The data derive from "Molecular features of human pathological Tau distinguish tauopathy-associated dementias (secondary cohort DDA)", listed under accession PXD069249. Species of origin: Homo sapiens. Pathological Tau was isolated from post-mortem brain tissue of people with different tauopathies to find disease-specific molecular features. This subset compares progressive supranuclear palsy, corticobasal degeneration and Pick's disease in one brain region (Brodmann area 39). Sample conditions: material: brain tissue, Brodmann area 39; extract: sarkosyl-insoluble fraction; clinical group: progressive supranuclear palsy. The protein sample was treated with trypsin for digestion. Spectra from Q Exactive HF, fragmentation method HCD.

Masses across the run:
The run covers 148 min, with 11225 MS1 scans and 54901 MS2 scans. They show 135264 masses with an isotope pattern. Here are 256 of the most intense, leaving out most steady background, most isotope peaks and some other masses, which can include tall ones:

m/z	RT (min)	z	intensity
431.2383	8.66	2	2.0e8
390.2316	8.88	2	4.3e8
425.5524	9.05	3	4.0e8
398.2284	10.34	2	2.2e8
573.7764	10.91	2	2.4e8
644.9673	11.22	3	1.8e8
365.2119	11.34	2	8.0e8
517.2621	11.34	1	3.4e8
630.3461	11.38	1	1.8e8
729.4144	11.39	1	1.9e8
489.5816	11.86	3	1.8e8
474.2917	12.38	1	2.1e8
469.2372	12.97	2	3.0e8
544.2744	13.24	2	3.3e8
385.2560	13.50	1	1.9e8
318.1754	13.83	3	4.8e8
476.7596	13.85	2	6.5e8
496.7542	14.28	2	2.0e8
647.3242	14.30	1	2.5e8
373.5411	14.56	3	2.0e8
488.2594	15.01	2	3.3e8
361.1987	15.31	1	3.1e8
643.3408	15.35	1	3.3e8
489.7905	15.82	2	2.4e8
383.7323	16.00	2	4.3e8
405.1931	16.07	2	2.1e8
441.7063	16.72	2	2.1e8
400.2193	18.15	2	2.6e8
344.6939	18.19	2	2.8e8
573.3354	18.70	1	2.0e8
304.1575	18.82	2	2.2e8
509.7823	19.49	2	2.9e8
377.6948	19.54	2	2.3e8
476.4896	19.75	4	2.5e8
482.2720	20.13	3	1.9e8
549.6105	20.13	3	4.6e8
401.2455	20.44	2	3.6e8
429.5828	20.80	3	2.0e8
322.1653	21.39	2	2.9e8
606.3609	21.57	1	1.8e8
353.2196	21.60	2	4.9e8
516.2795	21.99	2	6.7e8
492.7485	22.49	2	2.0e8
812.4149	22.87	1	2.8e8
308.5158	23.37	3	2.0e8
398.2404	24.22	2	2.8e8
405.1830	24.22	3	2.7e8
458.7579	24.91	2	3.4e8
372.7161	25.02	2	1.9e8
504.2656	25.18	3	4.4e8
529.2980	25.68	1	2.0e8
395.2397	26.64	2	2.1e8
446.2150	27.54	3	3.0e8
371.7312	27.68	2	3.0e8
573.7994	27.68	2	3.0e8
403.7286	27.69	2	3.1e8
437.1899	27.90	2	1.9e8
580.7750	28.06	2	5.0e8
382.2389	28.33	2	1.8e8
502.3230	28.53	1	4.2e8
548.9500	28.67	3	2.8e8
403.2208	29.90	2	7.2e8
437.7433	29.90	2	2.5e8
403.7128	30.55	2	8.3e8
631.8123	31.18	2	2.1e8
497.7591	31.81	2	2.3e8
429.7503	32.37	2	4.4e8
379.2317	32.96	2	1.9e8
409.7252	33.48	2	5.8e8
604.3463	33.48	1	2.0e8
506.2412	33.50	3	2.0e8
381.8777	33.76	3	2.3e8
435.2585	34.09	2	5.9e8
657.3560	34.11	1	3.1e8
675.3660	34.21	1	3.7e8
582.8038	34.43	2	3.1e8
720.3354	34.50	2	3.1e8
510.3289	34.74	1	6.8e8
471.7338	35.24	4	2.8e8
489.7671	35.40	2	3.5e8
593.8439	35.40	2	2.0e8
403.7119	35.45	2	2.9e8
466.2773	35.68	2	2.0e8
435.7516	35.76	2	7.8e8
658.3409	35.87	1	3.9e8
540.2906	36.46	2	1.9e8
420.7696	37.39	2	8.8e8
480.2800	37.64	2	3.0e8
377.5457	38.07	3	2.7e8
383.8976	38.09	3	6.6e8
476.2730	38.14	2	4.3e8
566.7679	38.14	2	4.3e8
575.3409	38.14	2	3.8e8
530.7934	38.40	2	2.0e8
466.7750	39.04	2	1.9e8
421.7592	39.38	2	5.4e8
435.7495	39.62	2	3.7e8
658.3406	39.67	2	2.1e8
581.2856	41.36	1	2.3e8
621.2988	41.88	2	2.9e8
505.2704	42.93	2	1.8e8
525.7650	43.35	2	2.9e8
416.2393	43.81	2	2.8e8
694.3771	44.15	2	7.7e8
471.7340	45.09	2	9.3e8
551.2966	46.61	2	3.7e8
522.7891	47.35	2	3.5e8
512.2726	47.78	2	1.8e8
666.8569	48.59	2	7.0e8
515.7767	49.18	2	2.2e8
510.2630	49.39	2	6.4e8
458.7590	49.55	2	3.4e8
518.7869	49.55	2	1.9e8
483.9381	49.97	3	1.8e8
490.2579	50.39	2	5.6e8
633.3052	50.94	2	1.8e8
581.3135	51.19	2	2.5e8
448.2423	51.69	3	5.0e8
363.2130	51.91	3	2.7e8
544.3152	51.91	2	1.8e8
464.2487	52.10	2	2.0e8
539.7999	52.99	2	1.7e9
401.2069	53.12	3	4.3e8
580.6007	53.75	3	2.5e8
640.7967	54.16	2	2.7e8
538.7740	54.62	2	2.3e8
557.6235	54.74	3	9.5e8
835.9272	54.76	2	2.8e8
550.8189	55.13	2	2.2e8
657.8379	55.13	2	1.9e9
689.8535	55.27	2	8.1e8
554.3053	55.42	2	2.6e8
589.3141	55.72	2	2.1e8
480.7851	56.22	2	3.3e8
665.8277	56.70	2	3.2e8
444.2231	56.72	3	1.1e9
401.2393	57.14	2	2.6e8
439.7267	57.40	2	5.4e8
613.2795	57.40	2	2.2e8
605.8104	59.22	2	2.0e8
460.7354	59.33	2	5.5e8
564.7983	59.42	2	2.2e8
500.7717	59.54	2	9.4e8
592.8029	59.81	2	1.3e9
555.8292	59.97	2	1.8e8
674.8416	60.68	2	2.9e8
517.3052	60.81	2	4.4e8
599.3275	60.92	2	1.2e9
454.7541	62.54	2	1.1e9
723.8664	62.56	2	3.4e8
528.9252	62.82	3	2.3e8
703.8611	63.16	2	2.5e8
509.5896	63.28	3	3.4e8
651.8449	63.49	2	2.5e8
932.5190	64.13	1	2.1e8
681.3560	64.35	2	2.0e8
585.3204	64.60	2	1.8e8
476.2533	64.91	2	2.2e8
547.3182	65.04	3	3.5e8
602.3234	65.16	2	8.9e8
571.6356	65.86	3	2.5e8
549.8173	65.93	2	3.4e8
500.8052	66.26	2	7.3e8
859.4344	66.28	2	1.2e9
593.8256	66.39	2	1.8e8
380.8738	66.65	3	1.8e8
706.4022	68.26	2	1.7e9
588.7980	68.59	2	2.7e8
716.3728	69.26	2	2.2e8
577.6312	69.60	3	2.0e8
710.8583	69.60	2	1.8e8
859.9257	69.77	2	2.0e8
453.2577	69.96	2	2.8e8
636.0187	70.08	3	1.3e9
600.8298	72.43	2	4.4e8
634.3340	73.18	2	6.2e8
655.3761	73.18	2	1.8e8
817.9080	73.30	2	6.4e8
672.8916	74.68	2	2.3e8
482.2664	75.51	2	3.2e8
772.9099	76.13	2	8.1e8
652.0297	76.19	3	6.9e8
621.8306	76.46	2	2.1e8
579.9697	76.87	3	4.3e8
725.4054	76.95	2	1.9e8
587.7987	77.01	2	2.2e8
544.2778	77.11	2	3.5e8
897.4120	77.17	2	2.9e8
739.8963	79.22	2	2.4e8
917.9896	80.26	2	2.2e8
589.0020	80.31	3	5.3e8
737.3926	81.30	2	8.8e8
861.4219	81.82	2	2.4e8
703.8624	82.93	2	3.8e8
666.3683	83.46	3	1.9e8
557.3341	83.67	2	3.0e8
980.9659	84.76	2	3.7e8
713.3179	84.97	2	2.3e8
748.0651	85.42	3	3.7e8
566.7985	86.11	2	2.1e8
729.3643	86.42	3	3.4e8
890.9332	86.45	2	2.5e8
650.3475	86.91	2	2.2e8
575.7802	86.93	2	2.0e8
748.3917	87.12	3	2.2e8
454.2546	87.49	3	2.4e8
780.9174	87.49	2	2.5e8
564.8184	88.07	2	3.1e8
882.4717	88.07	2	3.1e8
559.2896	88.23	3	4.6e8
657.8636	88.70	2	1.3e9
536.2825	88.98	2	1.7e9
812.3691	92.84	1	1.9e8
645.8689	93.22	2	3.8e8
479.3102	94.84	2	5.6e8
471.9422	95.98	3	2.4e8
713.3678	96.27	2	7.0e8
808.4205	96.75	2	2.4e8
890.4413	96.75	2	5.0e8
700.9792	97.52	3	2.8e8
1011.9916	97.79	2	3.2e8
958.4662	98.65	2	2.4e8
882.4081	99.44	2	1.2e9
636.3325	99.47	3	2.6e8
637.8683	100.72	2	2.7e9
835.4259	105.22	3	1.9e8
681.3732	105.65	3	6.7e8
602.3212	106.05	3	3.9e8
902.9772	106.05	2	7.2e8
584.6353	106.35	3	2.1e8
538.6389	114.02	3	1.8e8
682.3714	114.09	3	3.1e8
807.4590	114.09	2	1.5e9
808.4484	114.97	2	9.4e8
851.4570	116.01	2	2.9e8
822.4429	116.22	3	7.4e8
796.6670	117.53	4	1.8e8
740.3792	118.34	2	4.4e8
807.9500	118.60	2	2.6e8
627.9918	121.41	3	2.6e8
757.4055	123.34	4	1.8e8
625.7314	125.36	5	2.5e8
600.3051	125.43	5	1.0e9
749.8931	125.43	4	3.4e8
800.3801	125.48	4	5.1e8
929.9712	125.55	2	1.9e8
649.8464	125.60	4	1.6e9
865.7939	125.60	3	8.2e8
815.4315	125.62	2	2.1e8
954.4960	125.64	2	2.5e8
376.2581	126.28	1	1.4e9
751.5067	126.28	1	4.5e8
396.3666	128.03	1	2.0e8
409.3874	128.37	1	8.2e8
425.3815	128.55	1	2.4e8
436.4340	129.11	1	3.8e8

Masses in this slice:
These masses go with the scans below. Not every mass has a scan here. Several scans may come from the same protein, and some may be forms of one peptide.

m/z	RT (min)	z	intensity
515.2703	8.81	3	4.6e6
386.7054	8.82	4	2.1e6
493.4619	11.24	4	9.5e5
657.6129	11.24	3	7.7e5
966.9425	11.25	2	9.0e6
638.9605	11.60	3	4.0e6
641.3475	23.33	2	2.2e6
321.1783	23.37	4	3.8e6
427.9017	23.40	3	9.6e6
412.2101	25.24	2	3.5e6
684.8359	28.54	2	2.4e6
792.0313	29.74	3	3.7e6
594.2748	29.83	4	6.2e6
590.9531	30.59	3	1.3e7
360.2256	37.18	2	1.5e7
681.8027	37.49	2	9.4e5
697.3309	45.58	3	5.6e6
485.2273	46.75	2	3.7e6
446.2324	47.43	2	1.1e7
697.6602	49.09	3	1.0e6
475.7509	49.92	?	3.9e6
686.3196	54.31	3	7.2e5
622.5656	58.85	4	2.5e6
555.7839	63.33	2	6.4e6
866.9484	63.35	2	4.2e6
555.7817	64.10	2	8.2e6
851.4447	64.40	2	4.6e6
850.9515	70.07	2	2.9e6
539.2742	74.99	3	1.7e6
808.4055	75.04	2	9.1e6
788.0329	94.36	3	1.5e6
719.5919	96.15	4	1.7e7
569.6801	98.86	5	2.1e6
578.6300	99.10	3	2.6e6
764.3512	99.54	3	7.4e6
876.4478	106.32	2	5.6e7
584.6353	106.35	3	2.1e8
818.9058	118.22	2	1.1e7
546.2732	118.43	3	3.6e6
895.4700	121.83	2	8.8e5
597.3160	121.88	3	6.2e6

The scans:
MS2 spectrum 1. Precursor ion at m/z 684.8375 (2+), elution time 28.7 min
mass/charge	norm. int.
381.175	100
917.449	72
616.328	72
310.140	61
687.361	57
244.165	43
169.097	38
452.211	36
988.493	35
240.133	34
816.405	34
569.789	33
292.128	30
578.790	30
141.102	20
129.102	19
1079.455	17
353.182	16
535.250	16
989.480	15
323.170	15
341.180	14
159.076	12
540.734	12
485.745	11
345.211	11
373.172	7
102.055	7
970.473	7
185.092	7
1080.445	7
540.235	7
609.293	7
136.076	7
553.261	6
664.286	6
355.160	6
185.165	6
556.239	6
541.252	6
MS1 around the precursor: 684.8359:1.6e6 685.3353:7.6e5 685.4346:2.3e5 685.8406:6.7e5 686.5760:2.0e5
Sequence: ET[Dehydrated]PAATEAPSSTPK - tentative, 55%; else E[Dehydrated]TPAATEAPSSTPK - doubtful, 30%; else another sequence or form - doubtful, 15%
Localization is not certain.
Explained peaks, assuming the first:
ion	m/z
a1	102.055
y1-H2O	129.102
int PA-CO	141.102
int PA	169.097
a2	185.092
int PAA	240.133
y2	244.165
b3-H2O	292.128
b3	310.140
int T[Dehydrated]PAA	323.170
int PAAT	341.180
y3	345.211
a4	353.182
int AATE	373.172
b4	381.175
b5	452.211
y10-H2O^2+	485.745
b6-H2O	535.250
b6	553.261
y12-H2O^2+	569.789
y12^2+	578.790
y6	616.328
b7-H2O	664.286
y7	687.361
y8	816.405
y9	917.449
y10-H2O	970.473
y10	988.493

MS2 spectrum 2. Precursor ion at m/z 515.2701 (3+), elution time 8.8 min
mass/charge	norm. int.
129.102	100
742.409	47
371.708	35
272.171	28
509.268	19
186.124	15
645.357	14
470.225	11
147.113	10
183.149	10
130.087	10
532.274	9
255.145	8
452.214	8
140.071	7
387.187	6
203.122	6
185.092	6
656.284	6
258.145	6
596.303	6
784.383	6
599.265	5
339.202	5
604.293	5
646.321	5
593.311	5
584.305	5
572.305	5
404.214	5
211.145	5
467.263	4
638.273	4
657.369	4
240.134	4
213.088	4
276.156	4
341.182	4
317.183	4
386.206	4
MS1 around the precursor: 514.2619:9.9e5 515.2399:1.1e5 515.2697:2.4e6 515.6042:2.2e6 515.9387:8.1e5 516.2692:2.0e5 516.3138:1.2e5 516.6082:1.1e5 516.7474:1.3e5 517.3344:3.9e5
Sequence: ETKEEGKPLQQEK - confident, 99%
Explained peaks:
ion	m/z
y1-H2O	129.102
y1-NH3	130.087
y1	147.113
int PL-CO	183.149
int GK	186.124
int PL	211.145
b2-H2O	213.088
y2-H2O	258.145
y2	276.156
int PLQ	339.202
b3-H2O	341.182
y6^2+	371.708
y3-H2O	386.206
y3-NH3	387.187
y3	404.214
int PLQQ	467.263
b4-H2O	470.225
p-H2O^3+	509.268
y4	532.274
y10-H2O^2+	584.305
y10^2+	593.311
int PLQQE	596.303
b5-H2O	599.265
y5	645.357
b6-H2O	656.284
y6	742.409
b7-H2O	784.383

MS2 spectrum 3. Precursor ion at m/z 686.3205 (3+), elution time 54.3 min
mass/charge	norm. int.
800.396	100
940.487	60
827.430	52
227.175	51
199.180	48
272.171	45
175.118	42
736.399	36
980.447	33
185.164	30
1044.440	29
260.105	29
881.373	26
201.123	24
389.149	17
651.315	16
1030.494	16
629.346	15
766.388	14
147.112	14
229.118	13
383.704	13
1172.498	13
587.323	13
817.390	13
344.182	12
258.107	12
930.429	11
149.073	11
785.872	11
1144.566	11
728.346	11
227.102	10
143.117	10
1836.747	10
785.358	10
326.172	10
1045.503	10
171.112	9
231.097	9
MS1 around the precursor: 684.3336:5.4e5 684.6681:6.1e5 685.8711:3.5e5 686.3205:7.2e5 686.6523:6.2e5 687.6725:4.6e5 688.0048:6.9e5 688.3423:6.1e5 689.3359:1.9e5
Sequence: MQEVVANLQYDDGSGM[Oxidation]KR - fairly confident, 90%
Explained peaks:
ion	m/z
y1	175.118
b2	260.105
b3	389.149
y6-CH4SO	587.323
y6	651.315
y14^2+	785.358
y8	881.373
y9	1044.440
y10	1172.498

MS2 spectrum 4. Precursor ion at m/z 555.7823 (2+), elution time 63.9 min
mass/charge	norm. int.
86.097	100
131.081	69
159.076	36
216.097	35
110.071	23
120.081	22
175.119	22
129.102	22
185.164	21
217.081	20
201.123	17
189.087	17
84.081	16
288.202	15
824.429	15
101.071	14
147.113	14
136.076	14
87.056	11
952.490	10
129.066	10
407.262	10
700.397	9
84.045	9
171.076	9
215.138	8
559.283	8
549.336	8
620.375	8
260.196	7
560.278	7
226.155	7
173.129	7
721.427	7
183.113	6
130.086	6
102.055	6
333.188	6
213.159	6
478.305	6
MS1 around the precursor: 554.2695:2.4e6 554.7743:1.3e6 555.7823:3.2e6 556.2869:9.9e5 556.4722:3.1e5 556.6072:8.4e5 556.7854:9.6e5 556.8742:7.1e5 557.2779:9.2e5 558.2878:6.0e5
Sequence: SAGACTAAAFLK - confident, 99%
Explained peaks:
ion	m/z
imm(K-NH3)	84.081
imm(L/I)	86.097
int AG-CO	101.071
imm(F)	120.081
int AG	129.066
y1-H2O	129.102
y1-NH3	130.086
a2	131.081
y1	147.113
b2	159.076
b3	216.097
y2	260.196
y3	407.262
y4	478.305
y5	549.336
y6	620.375
y7	721.427
y8	824.429
y10	952.490

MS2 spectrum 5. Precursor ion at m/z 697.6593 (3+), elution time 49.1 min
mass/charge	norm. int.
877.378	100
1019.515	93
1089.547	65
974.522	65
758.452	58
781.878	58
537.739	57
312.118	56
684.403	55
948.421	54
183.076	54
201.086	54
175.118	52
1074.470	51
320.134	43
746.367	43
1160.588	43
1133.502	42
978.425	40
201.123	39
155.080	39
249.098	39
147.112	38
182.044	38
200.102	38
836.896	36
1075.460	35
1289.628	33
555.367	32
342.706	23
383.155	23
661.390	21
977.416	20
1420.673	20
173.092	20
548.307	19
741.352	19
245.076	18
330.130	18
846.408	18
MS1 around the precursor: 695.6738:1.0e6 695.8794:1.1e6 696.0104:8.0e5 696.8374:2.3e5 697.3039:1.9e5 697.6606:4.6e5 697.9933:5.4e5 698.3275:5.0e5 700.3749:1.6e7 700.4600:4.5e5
Sequence: EAEAQAAMEAN[Deamidated]SEGSLTRPK - confident, 99%
Explained peaks:
ion	m/z
y1	147.112
a2	173.092
b2-H2O	183.076
int AQ	200.102
b2	201.086
int SL	201.123
b3-H2O	312.118
b3	330.130
y6-NH3^2+	342.706
b4-H2O	383.155
y6-NH3	684.403
y14^2+	746.367
y7	758.452
y15^2+	781.878
y16-H2O^2+	836.896
y9	974.522
y10	1089.547
y11	1160.588
y12	1289.628
y13	1420.673

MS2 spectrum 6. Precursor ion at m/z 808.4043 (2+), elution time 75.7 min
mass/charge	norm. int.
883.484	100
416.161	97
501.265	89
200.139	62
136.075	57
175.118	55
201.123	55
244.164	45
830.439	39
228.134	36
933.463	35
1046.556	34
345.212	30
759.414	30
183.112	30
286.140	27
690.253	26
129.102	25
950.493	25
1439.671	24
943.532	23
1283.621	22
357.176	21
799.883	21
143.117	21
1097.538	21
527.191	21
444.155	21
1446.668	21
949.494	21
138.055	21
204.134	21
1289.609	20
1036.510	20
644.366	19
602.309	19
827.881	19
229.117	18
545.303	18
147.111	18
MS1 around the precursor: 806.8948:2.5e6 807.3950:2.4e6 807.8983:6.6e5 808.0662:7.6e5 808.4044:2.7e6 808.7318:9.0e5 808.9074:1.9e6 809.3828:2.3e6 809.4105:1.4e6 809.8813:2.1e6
Sequence: QVVDCQLADVNNIGK - fairly confident, 90%
Explained peaks:
ion	m/z
y1-H2O	129.102
y1	147.111
a2	200.139
y2	204.134
b2	228.134
int ADV	286.140
y5	545.303
y6	644.366
y7	759.414
p-NH3^2+	799.883
y8	830.439
y9	943.532
y12	1289.609

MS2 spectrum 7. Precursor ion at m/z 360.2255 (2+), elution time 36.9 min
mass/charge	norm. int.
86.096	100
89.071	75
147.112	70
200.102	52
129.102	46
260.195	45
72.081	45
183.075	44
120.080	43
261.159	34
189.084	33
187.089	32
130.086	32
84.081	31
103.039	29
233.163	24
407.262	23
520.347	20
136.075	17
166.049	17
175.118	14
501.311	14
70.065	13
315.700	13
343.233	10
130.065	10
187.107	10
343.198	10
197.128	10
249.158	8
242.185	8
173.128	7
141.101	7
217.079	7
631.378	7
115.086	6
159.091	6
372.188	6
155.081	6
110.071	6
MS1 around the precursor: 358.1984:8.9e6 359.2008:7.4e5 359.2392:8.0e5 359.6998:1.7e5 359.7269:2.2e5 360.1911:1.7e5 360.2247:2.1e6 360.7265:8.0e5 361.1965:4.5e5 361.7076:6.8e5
Sequence: GLAAFLK - tentative, 55%; else another sequence or form - tentative, 45%
Explained peaks:
ion	m/z
imm(K-NH3)	84.081
imm(L/I)	86.096
imm(F)	120.080
y1-H2O	129.102
y1-NH3	130.086
y1	147.112
y2-H2O	242.185
y2	260.195
y3	407.262

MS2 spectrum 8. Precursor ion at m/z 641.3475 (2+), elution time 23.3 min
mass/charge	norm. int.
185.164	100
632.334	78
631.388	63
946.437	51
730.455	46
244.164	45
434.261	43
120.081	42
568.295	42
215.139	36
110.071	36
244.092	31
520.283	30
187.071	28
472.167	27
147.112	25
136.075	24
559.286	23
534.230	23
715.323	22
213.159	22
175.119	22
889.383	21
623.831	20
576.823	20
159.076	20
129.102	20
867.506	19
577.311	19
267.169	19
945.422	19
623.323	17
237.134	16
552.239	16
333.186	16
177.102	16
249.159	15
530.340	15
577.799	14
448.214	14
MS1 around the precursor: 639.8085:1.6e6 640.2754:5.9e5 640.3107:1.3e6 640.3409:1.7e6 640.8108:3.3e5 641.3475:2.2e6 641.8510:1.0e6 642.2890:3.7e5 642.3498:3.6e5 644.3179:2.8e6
Sequence: ELGDHVTNLRK - confident, 99%
Explained peaks:
ion	m/z
imm(H)	110.071
y1-H2O	129.102
y1	147.112
a2	215.139
int HV	237.134
y7^2+	434.261
y9^2+	520.283
y4	530.340
b5-H2O	534.230
b5	552.239
b10-H2O^2+	559.286
b10^2+	568.295
y10^2+	576.823
y5	631.388
p-H2O^2+	632.334
y6	730.455
y7	867.506

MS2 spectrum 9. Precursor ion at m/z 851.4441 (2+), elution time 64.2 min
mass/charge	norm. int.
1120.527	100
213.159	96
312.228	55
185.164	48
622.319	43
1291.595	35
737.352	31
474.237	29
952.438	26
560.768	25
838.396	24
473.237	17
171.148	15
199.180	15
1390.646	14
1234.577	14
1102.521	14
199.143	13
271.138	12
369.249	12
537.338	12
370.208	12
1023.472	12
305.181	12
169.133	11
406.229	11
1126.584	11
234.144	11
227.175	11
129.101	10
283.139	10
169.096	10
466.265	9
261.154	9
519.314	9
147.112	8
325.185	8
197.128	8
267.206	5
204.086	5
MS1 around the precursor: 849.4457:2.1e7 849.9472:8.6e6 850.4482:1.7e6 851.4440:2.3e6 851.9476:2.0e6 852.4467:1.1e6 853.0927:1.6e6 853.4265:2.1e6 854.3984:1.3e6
Sequence: VIVVGNPANTN[Deamidated]CLTASK - confident, 99%
Explained peaks:
ion	m/z
y1-H2O	129.101
y1	147.112
int PA	169.096
int VV-CO	171.148
a2	185.164
int VV	199.143
b2	213.159
y2	234.144
int VGN	271.138
int NPA	283.139
y3	305.181
b3	312.228
int IVVG	369.249
int VVGN	370.208
y4	406.229
y5	519.314
y11^2+	560.768
y6	622.319
y7	737.352
y8	838.396
y9	952.438
y10	1023.472
y11-H2O	1102.521
y11	1120.527
y12	1234.577
y13	1291.595

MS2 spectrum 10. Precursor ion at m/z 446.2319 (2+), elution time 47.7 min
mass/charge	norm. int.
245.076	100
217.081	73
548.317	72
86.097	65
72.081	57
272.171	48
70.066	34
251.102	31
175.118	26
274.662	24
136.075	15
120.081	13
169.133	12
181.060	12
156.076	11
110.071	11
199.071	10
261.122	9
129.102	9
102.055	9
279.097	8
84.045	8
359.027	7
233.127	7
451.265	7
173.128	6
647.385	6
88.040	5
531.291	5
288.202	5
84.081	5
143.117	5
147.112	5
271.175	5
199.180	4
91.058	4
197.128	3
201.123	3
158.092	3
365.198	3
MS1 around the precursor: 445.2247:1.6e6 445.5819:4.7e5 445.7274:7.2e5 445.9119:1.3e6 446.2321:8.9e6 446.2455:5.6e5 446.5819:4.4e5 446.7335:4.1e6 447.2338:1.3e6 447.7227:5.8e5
Sequence: DEVPYLR - confident, 99%
Explained peaks:
ion	m/z
imm(P)	70.066
imm(V)	72.081
imm(E-H2O)	84.045
imm(L/I)	86.097
a1	88.040
imm(E)	102.055
imm(Y)	136.075
y1-NH3	158.092
int VP-CO	169.133
y1	175.118
int VP	197.128
a2	217.081
int PY-CO	233.127
b2	245.076
int PY	261.122
y2-NH3	271.175
y4^2+	274.662
y2	288.202
y3	451.265
y4-NH3	531.291
y4	548.317
y5	647.385

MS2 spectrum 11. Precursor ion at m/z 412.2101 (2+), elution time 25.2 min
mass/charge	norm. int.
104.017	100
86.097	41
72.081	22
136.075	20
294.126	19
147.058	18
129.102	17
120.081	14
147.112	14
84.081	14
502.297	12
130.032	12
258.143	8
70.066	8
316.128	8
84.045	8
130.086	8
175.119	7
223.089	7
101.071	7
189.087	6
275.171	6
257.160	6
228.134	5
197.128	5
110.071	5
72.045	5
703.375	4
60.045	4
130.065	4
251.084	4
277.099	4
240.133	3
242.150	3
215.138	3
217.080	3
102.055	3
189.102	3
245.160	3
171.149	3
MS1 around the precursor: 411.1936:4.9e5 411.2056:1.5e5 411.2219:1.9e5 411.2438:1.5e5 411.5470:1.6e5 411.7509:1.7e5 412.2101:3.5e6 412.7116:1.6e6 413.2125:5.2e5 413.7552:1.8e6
Sequence: AFCNQLK - tentative, 55%; else AFCNLQK - doubtful, 25%; else another sequence or form - doubtful, 20%
These differ by one swap of neighbours.
Explained peaks, assuming the first:
ion	m/z
imm(Q-NH3)	84.045
imm(K-NH3)	84.081
imm(L/I)	86.097
imm(Q)	101.071
imm(F)	120.081
y1-H2O	129.102
y1-NH3	130.086
y1	147.112
a3	294.126
y4	502.297

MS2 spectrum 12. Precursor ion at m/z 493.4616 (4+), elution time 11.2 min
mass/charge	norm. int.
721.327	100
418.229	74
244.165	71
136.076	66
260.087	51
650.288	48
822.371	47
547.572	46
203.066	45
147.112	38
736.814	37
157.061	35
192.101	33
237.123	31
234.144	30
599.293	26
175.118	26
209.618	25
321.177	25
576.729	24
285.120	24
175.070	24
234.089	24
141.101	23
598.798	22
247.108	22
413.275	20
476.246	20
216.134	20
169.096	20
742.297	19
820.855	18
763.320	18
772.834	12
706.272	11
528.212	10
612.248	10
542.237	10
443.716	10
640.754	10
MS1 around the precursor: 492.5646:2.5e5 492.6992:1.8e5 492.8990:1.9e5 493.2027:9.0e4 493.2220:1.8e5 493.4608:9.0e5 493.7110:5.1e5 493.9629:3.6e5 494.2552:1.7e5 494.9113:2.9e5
Sequence: SDGAPASDSKPGSSEAAPSSK and a calcium ion in place of two protons (+37.947 Da), position not fixed by the fragments - fairly confident, 90%
Explained peaks:
ion	m/z
y1	147.112
a2	175.070
b2	203.066
y4^2+	209.618
y2-H2O	216.134
y2	234.144
b3	260.087
y3	321.177
y4	418.229
y11^2+	528.212
y17^3+	547.572
b15^2+	706.272
y15^2+	736.814
y16-H2O^2+	763.320
y17^2+	820.855

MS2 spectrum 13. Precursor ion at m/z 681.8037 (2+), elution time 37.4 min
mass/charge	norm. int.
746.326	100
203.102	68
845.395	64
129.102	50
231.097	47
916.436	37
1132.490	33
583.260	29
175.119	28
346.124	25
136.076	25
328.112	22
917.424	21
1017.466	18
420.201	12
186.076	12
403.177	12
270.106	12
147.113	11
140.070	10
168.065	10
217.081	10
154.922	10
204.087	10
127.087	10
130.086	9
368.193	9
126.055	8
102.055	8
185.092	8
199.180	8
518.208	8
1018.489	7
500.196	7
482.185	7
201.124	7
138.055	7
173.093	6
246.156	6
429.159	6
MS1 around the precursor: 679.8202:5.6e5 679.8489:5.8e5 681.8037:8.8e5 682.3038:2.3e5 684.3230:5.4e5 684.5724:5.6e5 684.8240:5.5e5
Sequence: TEDTAVYYC[Propionamide]AR - fairly confident, 90%
Explained peaks:
ion	m/z
imm(E)	102.055
imm(Y)	136.076
int TA	173.093
y1	175.119
a2	203.102
int DT	217.081
b2	231.097
y2	246.156
b3-H2O	328.112
b3	346.124
y3-NH3	403.177
y3	420.201
b4-H2O	429.159
b5-H2O	500.196
b5	518.208
y4	583.260
y5	746.326
y6	845.395
y7	916.436

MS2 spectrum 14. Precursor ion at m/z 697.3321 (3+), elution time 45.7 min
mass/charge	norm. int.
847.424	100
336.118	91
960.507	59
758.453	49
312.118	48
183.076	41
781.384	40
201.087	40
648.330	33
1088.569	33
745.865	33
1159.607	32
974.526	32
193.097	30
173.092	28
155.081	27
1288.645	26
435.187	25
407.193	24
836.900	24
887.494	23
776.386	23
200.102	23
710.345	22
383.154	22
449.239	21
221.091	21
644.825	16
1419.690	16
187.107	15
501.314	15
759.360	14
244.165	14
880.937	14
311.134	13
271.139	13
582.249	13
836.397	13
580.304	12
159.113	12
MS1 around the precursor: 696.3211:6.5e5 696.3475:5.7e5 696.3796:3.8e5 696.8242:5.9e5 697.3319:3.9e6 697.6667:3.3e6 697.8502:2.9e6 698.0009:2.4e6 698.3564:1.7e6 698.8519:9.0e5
Relative to scan 5, the neutral mass is about 0.98 Da lighter. Shared peaks include that scan's b2, y7 and y9. Moved by the same mass, divided by the ion's charge: scan 5's y10 to 1088.569, y11 to 1159.607, y12 to 1288.645, y13 to 1419.690, y14^2+ to 745.865.
Sequence: EAEAQAAMEANSEGSLTRPK - confident, 99%
Explained peaks:
ion	m/z
a2	173.092
b2-H2O	183.076
int AQ	200.102
b2	201.087
y2	244.165
int AQA	271.139
b3-H2O	312.118
b4-H2O	383.154
y4	501.314
y11^2+	580.304
b6-H2O	582.249
y12^2+	644.825
y13^2+	710.345
y14^2+	745.865
y7	758.453
y15^2+	781.384
y16-NH3^2+	836.900
y17^2+	880.937
y8	887.494
y9	974.526
y10	1088.569
y11	1159.607
y12	1288.645
y13	1419.690
Likely also present: GYDVIAQAQSGTGK (2+, m/z 697.85): b2 221.091, b3 336.118, b4 435.187, y7 648.330, y8 776.386, y9 847.424, y10 960.507

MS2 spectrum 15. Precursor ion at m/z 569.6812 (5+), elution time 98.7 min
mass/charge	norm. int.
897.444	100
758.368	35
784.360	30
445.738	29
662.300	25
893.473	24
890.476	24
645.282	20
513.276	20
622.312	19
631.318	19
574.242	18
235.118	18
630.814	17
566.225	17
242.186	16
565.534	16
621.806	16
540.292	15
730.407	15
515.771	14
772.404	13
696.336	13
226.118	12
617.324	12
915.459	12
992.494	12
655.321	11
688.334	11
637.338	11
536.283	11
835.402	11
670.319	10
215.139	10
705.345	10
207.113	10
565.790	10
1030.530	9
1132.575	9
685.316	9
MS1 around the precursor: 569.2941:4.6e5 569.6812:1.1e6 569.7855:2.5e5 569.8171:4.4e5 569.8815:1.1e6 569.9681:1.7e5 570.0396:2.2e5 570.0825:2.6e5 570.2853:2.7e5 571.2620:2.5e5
Sequence: LATDKNDPHLCDFIETHYLNEQVK picked at isotope +1 - fairly confident, 90%
Explained peaks:
ion	m/z
y8^2+	515.771
y5	617.324
y10-H2O^2+	621.806
y10-H2O^2+ isotope	622.312
y10^2+	630.814
y10^2+ isotope	631.318
b12^2+	662.300
y6	730.407
b7	758.368
y7	893.473
b9	992.494
y8	1030.530

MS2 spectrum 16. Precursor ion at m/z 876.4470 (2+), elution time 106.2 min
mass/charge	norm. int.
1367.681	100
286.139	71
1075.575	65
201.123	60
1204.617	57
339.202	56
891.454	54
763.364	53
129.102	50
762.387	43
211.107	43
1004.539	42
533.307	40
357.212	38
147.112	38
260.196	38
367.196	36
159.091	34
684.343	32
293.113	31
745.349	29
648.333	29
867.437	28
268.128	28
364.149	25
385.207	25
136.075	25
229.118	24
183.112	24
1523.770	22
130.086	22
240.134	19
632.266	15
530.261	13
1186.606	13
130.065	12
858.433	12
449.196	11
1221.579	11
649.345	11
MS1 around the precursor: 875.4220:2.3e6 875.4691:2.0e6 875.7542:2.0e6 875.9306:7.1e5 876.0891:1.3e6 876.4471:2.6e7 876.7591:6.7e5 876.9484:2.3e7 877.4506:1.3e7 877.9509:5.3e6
Sequence: EVGVYEALKDDSWLK - confident, 99%
Explained peaks:
ion	m/z
y1-H2O	129.102
y1-NH3	130.086
imm(Y)	136.075
y1	147.112
imm(W)	159.091
a2	201.123
b2-H2O	211.107
b2	229.118
y2	260.196
b3-H2O	268.128
b3	286.139
int YE	293.113
a4	357.212
int YEA	364.149
b4-H2O	367.196
b4	385.207
b5-H2O	530.261
y4	533.307
y5	648.333
y11^2+	684.343
y6-H2O	745.349
y13^2+	762.387
y6	763.364
p-H2O^2+	867.437
y7	891.454
y8	1004.539
y9	1075.575
y10-H2O	1186.606
y10	1204.617
y11	1367.681
y13	1523.770

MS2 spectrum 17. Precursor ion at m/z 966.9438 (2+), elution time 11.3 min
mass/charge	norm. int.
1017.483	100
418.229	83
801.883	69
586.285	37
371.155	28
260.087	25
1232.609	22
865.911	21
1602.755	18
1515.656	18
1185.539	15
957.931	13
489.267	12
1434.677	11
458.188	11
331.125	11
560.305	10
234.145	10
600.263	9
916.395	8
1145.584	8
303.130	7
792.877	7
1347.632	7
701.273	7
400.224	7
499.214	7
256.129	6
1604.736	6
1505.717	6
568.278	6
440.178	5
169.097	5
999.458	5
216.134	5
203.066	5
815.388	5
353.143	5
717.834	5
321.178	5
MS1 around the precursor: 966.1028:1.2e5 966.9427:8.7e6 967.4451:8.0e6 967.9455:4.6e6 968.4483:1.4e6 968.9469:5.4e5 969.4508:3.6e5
Compared with scan 12, this peptide measures about 37.94 Da lighter. Shared peaks include that scan's b2, b3, y2, y3 and y4. Shifted by that mass, divided by the ion's charge: scan 12's y15^2+ to 717.834, y17^2+ to 801.883.
Sequence: SDGAPASDSKPGSSEAAPSSK - confident, 99%
Explained peaks:
ion	m/z
int AP	169.097
b2	203.066
y2-H2O	216.134
y2	234.145
int PAS	256.129
b3	260.087
a4	303.130
y3	321.178
b4	331.125
int PASD	371.155
y4-H2O	400.224
y4	418.229
int PASDS	458.188
y5	489.267
b6	499.214
y6	560.305
int PASDSK	586.285
b8	701.273
y15^2+	717.834
y17-H2O^2+	792.877
y17^2+	801.883
y19^2+	865.911
b10	916.395
p-H2O^2+	957.931
y11	1017.483
y12	1145.584
y13	1232.609
y14	1347.632
y15	1434.677
y16	1505.717
b17	1515.656
y17	1602.755

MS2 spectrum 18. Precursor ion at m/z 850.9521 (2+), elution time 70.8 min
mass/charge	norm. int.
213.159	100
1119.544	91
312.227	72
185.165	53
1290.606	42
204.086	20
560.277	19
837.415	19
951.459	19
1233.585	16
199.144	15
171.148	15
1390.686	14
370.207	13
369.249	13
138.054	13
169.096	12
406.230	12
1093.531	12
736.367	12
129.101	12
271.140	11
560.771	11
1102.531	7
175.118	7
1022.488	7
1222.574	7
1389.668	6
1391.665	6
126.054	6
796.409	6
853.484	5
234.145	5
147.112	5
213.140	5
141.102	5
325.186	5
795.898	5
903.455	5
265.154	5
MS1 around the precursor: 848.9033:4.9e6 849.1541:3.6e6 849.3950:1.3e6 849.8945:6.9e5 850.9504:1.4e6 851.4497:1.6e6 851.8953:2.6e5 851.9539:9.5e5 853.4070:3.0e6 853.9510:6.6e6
Relative to scan 9, the neutral mass is about 0.98 Da lighter. The peaks in common include that scan's b2, b3, y1, y2 and y4. Moved by the same mass: scan 9's y7 to 736.367, y8 to 837.415, y9 to 951.459, y10 to 1022.488, y11 to 1119.544.
Sequence: VIVVGNPANTNCLTASK - confident, 99%
Explained peaks:
ion	m/z
y1-H2O	129.101
int PA-CO	141.102
y1	147.112
int PA	169.096
int VV-CO	171.148
a2	185.165
int VV	199.144
b2	213.159
y2	234.145
int VGN	271.140
b3	312.227
int IVVG	369.249
int VVGN	370.207
y4	406.230
y11^2+	560.277
y7	736.367
y8	837.415
y9	951.459
y10	1022.488
y11-NH3	1102.531
y11	1119.544
y12	1233.585
y13	1290.606
y14	1389.668

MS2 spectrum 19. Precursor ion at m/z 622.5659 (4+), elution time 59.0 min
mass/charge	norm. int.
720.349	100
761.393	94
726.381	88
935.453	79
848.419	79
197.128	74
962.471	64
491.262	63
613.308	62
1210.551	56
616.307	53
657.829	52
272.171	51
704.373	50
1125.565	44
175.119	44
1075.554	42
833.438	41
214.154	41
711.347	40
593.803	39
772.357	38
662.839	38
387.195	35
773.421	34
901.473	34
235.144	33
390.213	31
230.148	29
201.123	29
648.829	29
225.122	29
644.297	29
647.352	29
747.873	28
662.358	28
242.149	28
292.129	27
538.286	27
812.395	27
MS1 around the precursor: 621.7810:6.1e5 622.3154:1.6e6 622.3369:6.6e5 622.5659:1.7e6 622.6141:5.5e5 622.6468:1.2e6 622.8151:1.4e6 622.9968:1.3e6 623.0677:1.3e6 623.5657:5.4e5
Sequence: KTPVKEPN[Deamidated]SENVDISSGGGVTGWK - tentative, 50%; else KTPVKEPNSEN[Deamidated]VDISSGGGVTGWK - doubtful, 35%; else another sequence or form - doubtful, 15%
Localization is not certain.
Explained peaks, assuming the first:
ion	m/z
b2	230.148
y3	390.213
y4	491.262
b11^2+	613.308
y6	647.352
b12^2+	662.839
y7	704.373
b13-H2O^2+	711.347
b13^2+	720.349
y8	761.393
y9	848.419
y10	935.453

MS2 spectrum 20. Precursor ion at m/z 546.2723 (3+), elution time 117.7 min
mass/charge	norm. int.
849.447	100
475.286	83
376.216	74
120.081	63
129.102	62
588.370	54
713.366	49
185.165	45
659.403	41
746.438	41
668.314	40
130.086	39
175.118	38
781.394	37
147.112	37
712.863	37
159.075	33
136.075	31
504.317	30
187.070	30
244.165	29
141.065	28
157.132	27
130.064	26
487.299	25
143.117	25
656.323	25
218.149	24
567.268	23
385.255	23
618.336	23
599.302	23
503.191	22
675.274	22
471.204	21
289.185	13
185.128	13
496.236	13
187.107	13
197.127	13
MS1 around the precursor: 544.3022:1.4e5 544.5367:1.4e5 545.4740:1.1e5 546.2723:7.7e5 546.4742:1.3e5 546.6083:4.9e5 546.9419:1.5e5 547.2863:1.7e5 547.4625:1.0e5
Sequence: ADMGGAATICSAIVSAAK - confident, 99%
Explained peaks:
ion	m/z
y1-H2O	129.102
y1-NH3	130.086
y1	147.112
int AI-CO	157.132
a2	159.075
int AI	185.128
b2	187.070
int VS	187.107
y2	218.149
y3	289.185
y4	376.216
y5	475.286
b6	503.191
y6	588.370
y7	659.403
b8	675.274
y8	746.438
y9	849.447

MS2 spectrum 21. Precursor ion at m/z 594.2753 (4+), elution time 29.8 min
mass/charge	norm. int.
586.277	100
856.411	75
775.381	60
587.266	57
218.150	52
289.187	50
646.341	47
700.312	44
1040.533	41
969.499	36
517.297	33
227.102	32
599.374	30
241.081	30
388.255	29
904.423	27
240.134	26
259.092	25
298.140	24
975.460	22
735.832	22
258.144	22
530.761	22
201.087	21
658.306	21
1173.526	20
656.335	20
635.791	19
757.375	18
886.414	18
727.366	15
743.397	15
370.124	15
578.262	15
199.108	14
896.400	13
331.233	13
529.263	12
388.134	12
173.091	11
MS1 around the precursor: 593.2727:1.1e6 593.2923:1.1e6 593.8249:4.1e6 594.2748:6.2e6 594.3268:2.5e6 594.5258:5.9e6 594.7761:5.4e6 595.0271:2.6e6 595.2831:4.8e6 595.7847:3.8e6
Sequence: KEAAEEKEEEPEAEEEEVAAK - confident, 99%
Explained peaks:
ion	m/z
int EA-CO	173.091
int EP-CO	199.108
int EA	201.087
y2	218.150
int EP	227.102
b2-H2O	240.134
int EE-H2O	241.081
b2	258.144
int EE	259.092
y3	289.187
int PEA	298.140
int EEE-H2O	370.124
int EEE	388.134
y4	388.255
y5	517.297
b5	529.263
b10-H2O^2+	578.262
b10^2+	587.266
b11^2+	635.791
y6	646.341
b6	658.306
b12^2+	700.312
b13^2+	735.832
y7-H2O	757.375
y7	775.381
y8-H2O	886.414
y8	904.423
y9	975.460
b10	1173.526

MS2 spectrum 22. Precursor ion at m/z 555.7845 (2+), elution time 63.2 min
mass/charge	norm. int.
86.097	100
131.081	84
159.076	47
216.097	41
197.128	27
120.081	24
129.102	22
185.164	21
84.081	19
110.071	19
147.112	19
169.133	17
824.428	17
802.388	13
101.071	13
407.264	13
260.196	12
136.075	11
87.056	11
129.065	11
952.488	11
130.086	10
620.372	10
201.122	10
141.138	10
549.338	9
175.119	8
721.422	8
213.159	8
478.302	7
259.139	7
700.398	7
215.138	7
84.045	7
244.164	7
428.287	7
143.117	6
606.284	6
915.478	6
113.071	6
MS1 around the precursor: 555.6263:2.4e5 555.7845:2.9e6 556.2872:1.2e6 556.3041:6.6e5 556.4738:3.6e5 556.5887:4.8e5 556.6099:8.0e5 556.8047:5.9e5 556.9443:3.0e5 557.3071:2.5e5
Same precursor as scan 4. Shared peaks include scan 4's y2, y3, y4, y5, y6, y7, y8 and y10.
Sequence: SAGACTAAAFLK - confident, 99%
Explained peaks:
ion	m/z
imm(K-NH3)	84.081
imm(L/I)	86.097
int AG-CO	101.071
imm(F)	120.081
int AG	129.065
y1-H2O	129.102
y1-NH3	130.086
a2	131.081
y1	147.112
b2	159.076
b3	216.097
y2	260.196
y3	407.264
y4	478.302
y5	549.338
y6	620.372
y7	721.422
y8	824.428
y10	952.488

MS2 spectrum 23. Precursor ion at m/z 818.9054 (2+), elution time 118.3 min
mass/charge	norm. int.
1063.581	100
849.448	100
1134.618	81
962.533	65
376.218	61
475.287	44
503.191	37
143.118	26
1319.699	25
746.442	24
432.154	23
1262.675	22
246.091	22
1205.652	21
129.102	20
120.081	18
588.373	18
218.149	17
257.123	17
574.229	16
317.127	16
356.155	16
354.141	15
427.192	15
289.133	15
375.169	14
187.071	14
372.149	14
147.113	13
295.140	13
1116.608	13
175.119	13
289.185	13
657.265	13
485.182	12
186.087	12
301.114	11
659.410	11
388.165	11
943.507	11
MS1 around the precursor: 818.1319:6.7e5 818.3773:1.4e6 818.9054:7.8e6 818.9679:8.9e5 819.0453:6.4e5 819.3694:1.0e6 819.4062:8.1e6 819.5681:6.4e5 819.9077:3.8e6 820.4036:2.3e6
The same neutral mass as scan 20, in a different charge state. The peaks in common include that scan's y2, y3, y4, y5, y6, y7, y8 and y9.
Sequence: ADMGGAATICSAIVSAAK - confident, 99%
Explained peaks:
ion	m/z
y1-H2O	129.102
y1	147.113
int GGA	186.087
b2	187.071
y2	218.149
int MGG	246.091
int GGAA	257.123
y3	289.185
int MGGA	317.127
int ICSA	375.169
y4	376.218
b5	432.154
y5	475.287
b6-H2O	485.182
b6	503.191
b7	574.229
y6	588.373
b8-H2O	657.265
y7	659.410
y8	746.442
y9	849.448
y10	962.533
y11	1063.581
y12-H2O	1116.608
y12	1134.618
y13	1205.652
y14	1262.675
y15	1319.699

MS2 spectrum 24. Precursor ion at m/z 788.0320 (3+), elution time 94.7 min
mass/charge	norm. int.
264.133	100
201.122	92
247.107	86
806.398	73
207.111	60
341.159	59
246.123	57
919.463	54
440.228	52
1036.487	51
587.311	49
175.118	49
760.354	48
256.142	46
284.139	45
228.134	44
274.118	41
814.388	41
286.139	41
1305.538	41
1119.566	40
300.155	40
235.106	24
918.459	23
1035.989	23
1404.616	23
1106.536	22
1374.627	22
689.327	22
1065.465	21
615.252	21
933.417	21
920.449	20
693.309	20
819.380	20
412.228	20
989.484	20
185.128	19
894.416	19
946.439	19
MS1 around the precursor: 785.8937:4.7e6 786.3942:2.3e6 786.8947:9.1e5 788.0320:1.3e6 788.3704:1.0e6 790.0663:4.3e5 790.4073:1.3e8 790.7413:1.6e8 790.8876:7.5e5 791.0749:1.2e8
Sequence: QYPWGVVQVENENHC[Propionamide]DFVK - doubtful, 35%; else another sequence or form - leaning, 65%
Explained peaks:
ion	m/z
y4-NH3^2+	246.123
a2	264.133
b2-H2O	274.118
b5-NH3	615.252
y6	819.380
y15^2+	894.416
y7	933.417
y17^2+	1035.989
y17^2+ isotope	1036.487
y10	1305.538
y11	1404.616

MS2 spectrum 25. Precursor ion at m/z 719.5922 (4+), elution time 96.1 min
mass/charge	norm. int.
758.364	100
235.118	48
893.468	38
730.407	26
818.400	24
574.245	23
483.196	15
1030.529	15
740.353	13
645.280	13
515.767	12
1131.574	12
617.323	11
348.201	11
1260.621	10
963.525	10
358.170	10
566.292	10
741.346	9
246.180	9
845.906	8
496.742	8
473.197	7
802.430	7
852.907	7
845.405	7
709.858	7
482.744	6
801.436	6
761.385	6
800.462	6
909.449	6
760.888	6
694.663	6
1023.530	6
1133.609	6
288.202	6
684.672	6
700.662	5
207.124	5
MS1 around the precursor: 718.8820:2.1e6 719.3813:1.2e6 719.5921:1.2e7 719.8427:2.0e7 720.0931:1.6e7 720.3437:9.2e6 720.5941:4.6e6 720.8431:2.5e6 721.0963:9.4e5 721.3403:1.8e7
Sequence: LATDKNDPHLC[Dioxidation]DFIETHYLNEQVK - tentative, 40%; else another sequence or form - tentative, 60%
Explained peaks:
ion	m/z
int PH-CO	207.124
int PH	235.118
y2	246.180
int PHL	348.201
int DKN	358.170
int DKND	473.197
b9^2+	496.742
y8^2+	515.767
y9^2+	566.292
y5	617.323
y6	730.407
b7-H2O	740.353
b7-NH3	741.346
b7	758.364
y12^2+	760.888
y12^2+ isotope	761.385
y13^2+	818.400
y7	893.468
y8	1030.529
y9	1131.574
y10	1260.621

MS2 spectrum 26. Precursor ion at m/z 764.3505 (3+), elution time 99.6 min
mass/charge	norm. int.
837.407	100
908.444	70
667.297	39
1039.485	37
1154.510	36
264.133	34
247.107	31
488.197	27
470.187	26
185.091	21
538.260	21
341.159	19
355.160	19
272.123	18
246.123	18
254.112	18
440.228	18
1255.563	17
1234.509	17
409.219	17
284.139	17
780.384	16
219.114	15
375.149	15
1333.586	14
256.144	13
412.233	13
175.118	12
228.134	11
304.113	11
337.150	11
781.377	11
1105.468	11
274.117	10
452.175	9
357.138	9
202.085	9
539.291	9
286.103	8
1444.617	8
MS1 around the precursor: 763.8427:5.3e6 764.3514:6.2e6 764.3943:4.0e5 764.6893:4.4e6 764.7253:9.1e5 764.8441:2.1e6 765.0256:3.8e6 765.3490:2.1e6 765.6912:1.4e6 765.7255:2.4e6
Sequence: QYPWGVVQVENENHCDFVK - tentative, 60%; else another sequence or form - tentative, 40%
Explained peaks:
ion	m/z
a2	264.133
b2-H2O	274.117
y11^2+	667.297
y9	1105.468
y10	1234.509
y11	1333.586
y12-NH3	1444.617

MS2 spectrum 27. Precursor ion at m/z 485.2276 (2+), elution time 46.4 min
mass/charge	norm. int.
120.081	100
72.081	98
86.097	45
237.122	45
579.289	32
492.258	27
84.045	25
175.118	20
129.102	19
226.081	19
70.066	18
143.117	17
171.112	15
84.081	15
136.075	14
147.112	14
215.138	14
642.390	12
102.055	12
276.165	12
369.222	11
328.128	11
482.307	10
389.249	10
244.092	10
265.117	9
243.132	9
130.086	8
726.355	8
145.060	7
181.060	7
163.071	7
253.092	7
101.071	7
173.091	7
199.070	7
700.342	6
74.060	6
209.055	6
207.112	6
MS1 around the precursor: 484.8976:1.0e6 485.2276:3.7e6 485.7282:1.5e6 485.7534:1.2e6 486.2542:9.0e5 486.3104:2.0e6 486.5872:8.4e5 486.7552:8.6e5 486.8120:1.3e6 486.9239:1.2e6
Sequence: ENFSCLTR - confident, 99%
Explained peaks:
ion	m/z
imm(T)	74.060
imm(E-H2O)	84.045
imm(L/I)	86.097
a1	102.055
imm(F)	120.081
y1	175.118
int LT	215.138
b2-H2O	226.081
b2	244.092
y2	276.165
y3	389.249
y4	492.258
y5	579.289
y6	726.355

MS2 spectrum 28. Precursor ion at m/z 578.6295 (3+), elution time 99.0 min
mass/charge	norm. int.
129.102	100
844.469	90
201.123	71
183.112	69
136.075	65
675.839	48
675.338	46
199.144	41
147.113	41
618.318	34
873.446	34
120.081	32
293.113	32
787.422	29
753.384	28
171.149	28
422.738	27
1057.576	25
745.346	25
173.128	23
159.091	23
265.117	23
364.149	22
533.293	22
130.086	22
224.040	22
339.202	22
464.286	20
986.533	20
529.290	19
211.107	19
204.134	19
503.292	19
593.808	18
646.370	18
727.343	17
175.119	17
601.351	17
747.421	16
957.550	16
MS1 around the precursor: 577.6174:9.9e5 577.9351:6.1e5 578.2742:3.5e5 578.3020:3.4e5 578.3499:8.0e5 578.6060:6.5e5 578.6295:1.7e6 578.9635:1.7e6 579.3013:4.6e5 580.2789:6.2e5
Sequence: EVGVYEALKD[Dehydrated]DSWLK - doubtful, 35%; else EVGVYEALKDD[Dehydrated]SWLK - doubtful, 35%; else EVGVYEALKDDS[Dehydrated]WLK - doubtful, 15%
Localization is not certain.
Explained peaks, assuming the first:
ion	m/z
y1-H2O	129.102
y1-NH3	130.086
imm(Y)	136.075
y1	147.113
imm(W)	159.091
a2	201.123
b2-H2O	211.107
int LKD[Dehydrated]	339.202
int YEA	364.149
y9^2+	529.290
y10^2+	593.808
y11^2+	675.338
y11^2+ isotope	675.839
y6-H2O	727.343
y6	745.346
y13^2+	753.384
y7	873.446
y8	986.533
y9	1057.576

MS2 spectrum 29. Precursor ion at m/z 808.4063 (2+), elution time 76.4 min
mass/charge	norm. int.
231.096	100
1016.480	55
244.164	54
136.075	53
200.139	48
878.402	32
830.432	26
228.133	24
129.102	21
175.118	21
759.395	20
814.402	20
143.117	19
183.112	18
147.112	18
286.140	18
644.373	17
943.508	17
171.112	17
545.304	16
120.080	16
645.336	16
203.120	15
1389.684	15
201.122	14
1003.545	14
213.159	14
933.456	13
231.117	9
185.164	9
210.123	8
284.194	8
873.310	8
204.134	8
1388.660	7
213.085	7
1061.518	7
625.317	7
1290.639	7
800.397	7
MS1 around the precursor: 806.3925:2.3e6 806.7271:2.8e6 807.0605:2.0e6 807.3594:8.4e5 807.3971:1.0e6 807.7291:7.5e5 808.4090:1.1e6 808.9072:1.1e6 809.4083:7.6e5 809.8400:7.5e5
The same precursor as scan 6. Shared peaks include that scan's b2, y1, y2, y5, y6, y7 and y8.
Sequence: QVVDCQLADVNNIGK - confident, 99%
Explained peaks:
ion	m/z
y1-H2O	129.102
y1	147.112
a2	200.139
y2	204.134
b2-H2O	210.123
b2	228.133
int ADV	286.140
y5	545.304
y6	644.373
y7	759.395
y8	830.432
y9	943.508
y13	1388.660

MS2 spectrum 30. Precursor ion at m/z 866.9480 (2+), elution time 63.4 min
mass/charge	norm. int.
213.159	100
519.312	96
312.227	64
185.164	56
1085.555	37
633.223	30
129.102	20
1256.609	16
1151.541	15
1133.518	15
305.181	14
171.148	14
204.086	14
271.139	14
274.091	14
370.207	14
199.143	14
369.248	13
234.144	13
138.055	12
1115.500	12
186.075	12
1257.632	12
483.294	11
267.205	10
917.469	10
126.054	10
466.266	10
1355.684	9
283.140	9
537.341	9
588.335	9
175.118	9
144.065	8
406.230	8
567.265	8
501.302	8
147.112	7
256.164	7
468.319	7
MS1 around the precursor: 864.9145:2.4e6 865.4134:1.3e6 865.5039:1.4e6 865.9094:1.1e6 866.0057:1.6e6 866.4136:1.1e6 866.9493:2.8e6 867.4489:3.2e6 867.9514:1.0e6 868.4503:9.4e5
Compared with scan 18, the neutral mass is about 31.99 Da heavier. Shared peaks include scan 18's b2, b3, y1, y2 and y4. Moved by the same mass: scan 18's y11 to 1151.541.
Sequence: VIVVGNPANTNC[Dioxidation]LTASK - leaning, 80%; else another sequence or form - doubtful, 20%
Explained peaks:
ion	m/z
y1-H2O	129.102
y1	147.112
int VV-CO	171.148
a2	185.164
int VV	199.143
b2	213.159
y2	234.144
int VVG	256.164
int VGN	271.139
int NPA	283.140
y3	305.181
b3	312.227
int IVVG	369.248
int VVGN	370.207
y4	406.230
b5	468.319
y5-H2O	501.302
y5	519.312
y11-H2O^2+	567.265
int PANTNC[Dioxidation]	633.223
y11-H2O	1133.518
y11	1151.541

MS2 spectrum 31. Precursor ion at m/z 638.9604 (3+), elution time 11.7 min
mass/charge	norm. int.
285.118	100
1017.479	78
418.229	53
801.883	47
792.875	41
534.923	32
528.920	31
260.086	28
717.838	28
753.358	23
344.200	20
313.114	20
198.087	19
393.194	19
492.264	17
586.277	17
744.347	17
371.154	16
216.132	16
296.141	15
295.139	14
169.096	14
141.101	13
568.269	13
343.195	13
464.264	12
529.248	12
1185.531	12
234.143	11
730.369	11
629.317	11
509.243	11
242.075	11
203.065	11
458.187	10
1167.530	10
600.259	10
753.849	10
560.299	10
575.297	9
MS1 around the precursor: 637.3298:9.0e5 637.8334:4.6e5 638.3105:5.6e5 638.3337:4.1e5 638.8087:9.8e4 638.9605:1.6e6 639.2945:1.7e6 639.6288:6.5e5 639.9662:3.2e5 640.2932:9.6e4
Sequence: unknown

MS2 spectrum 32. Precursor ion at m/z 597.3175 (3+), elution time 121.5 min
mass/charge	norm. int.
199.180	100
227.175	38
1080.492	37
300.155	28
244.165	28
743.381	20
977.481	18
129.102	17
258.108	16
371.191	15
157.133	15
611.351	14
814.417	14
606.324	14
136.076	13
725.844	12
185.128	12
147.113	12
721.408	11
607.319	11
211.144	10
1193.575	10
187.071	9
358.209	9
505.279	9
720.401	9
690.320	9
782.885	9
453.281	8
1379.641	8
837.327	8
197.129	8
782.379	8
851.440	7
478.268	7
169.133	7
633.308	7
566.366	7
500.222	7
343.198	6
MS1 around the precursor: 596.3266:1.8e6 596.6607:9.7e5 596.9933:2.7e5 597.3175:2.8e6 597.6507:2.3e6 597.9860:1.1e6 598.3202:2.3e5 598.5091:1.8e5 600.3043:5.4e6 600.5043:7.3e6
Sequence: LILADALCYAHTFNPK - confident, 99%
Explained peaks:
ion	m/z
y1-H2O	129.102
imm(Y)	136.076
y1	147.113
int LA-CO	157.133
int LA	185.128
int AD	187.071
a2	199.180
b2	227.175
y2	244.165
int ADA	258.108
int LAD	300.155
y3	358.209
int LADA	371.191
int HTFN	500.222
y4	505.279
y5	606.324
y12^2+	690.320
y13^2+	725.844
y6	743.381
y14^2+	782.379
y14^2+ isotope	782.885
y7	814.417
y8	977.481
y9	1080.492
y10	1193.575
y12	1379.641

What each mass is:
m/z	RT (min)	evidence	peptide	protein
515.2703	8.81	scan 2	ETKEEGKPLQQEK	NEFM
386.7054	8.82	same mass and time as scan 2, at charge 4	ETKEEGKPLQQEK	NEFM
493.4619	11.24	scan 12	SDGAPASDSKPGSSEAAPSSK and a calcium ion in place of two protons (+37.947 Da), position not fixed by the fragments	BASP1
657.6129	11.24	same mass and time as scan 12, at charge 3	SDGAPASDSKPGSSEAAPSSK + a calcium ion in place of two protons (+37.947 Da) (site open)	BASP1
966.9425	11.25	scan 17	SDGAPASDSKPGSSEAAPSSK	BASP1
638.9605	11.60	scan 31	unlabelled	-
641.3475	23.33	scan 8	ELGDHVTNLRK	FTH1
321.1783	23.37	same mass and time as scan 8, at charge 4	ELGDHVTNLRK	FTH1
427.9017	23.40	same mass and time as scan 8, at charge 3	ELGDHVTNLRK	FTH1
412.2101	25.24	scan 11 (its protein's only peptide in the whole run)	AFCNQLK (uncertain)	NEPRO, if the peptide is right (rests on one peptide)
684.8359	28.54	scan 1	ET[Dehydrated]PAATEAPSSTPK (site uncertain)	BASP1
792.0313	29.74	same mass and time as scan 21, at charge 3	KEAAEEKEEEPEAEEEEVAAK	NEFM
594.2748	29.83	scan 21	KEAAEEKEEEPEAEEEEVAAK	NEFM
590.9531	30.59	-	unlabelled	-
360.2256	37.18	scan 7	GLAAFLK (uncertain)	-
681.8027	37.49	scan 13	TEDTAVYYC[Propionamide]AR	IGHV3-72
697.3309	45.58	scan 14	EAEAQAAMEANSEGSLTRPK	CPLX1
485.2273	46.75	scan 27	ENFSCLTR	MDH1
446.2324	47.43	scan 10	DEVPYLR	LAP3
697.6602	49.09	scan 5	EAEAQAAMEAN[Deamidated]SEGSLTRPK	CPLX1
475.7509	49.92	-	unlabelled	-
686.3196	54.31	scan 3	MQEVVANLQYDDGSGM[Oxidation]KR	DDB1
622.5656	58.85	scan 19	KTPVKEPN[Deamidated]SENVDISSGGGVTGWK (site uncertain)	RAB10
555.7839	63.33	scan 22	SAGACTAAAFLK	LAP3
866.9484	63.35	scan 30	VIVVGNPANTNC[Dioxidation]LTASK (uncertain)	MDH1, if the peptide is right
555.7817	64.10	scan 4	SAGACTAAAFLK	LAP3
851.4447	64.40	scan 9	VIVVGNPANTN[Deamidated]CLTASK	MDH1
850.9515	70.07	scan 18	VIVVGNPANTNCLTASK	MDH1
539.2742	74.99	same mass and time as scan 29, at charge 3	QVVDCQLADVNNIGK	LAP3
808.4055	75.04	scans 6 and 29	QVVDCQLADVNNIGK	LAP3
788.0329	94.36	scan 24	QYPWGVVQVENENHC[Propionamide]DFVK (only a guess)	SEPTIN11 (or a close relative), if the peptide is right
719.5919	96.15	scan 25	LATDKNDPHLC[Dioxidation]DFIETHYLNEQVK (only a guess)	FTH1, if the peptide is right
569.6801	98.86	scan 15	LATDKNDPHLCDFIETHYLNEQVK picked at isotope +1	FTH1
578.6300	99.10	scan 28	EVGVYEALKD[Dehydrated]DSWLK (site uncertain)	MDH1
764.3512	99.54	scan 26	QYPWGVVQVENENHCDFVK (uncertain)	SEPTIN11 (or a close relative), if the peptide is right
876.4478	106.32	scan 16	EVGVYEALKDDSWLK	MDH1
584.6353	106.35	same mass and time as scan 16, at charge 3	EVGVYEALKDDSWLK	MDH1
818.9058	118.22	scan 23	ADMGGAATICSAIVSAAK	LAP3
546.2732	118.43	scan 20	ADMGGAATICSAIVSAAK	LAP3
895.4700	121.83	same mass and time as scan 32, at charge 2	LILADALCYAHTFNPK	LAP3
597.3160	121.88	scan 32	LILADALCYAHTFNPK	LAP3

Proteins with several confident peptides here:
- Scans 1, 12 and 17: 2 peptides of Brain acid soluble protein 1 (BASP1, P80723). These scans cover residues 164-198 of its 227 residues.
- Scans 2 and 21: 2 peptides of Neurofilament medium polypeptide (NEFM, P07197). These scans cover residues 489-509 and 760-772 of its 916 residues.
- Scans 4, 6, 10, 20, 22, 23, 29 and 32: 5 peptides of Cytosol aminopeptidase (LAP3, P28838). These scans cover residues 304-321, 369-384, 441-455, 458-469 and 490-496 of its 519 residues.
- Scans 8 and 15: 2 peptides of Ferritin heavy chain (FTH1, P02794). These scans cover residues 121-144 and 148-158 of its 183 residues. Scan 25 may belong here too.
- Scans 9, 16, 18, 27 and 28: 3 peptides of Malate dehydrogenase, cytoplasmic (MDH1, P40925). These scans cover residues 126-142, 150-157 and 206-220 of its 334 residues. Scan 30 may belong here too.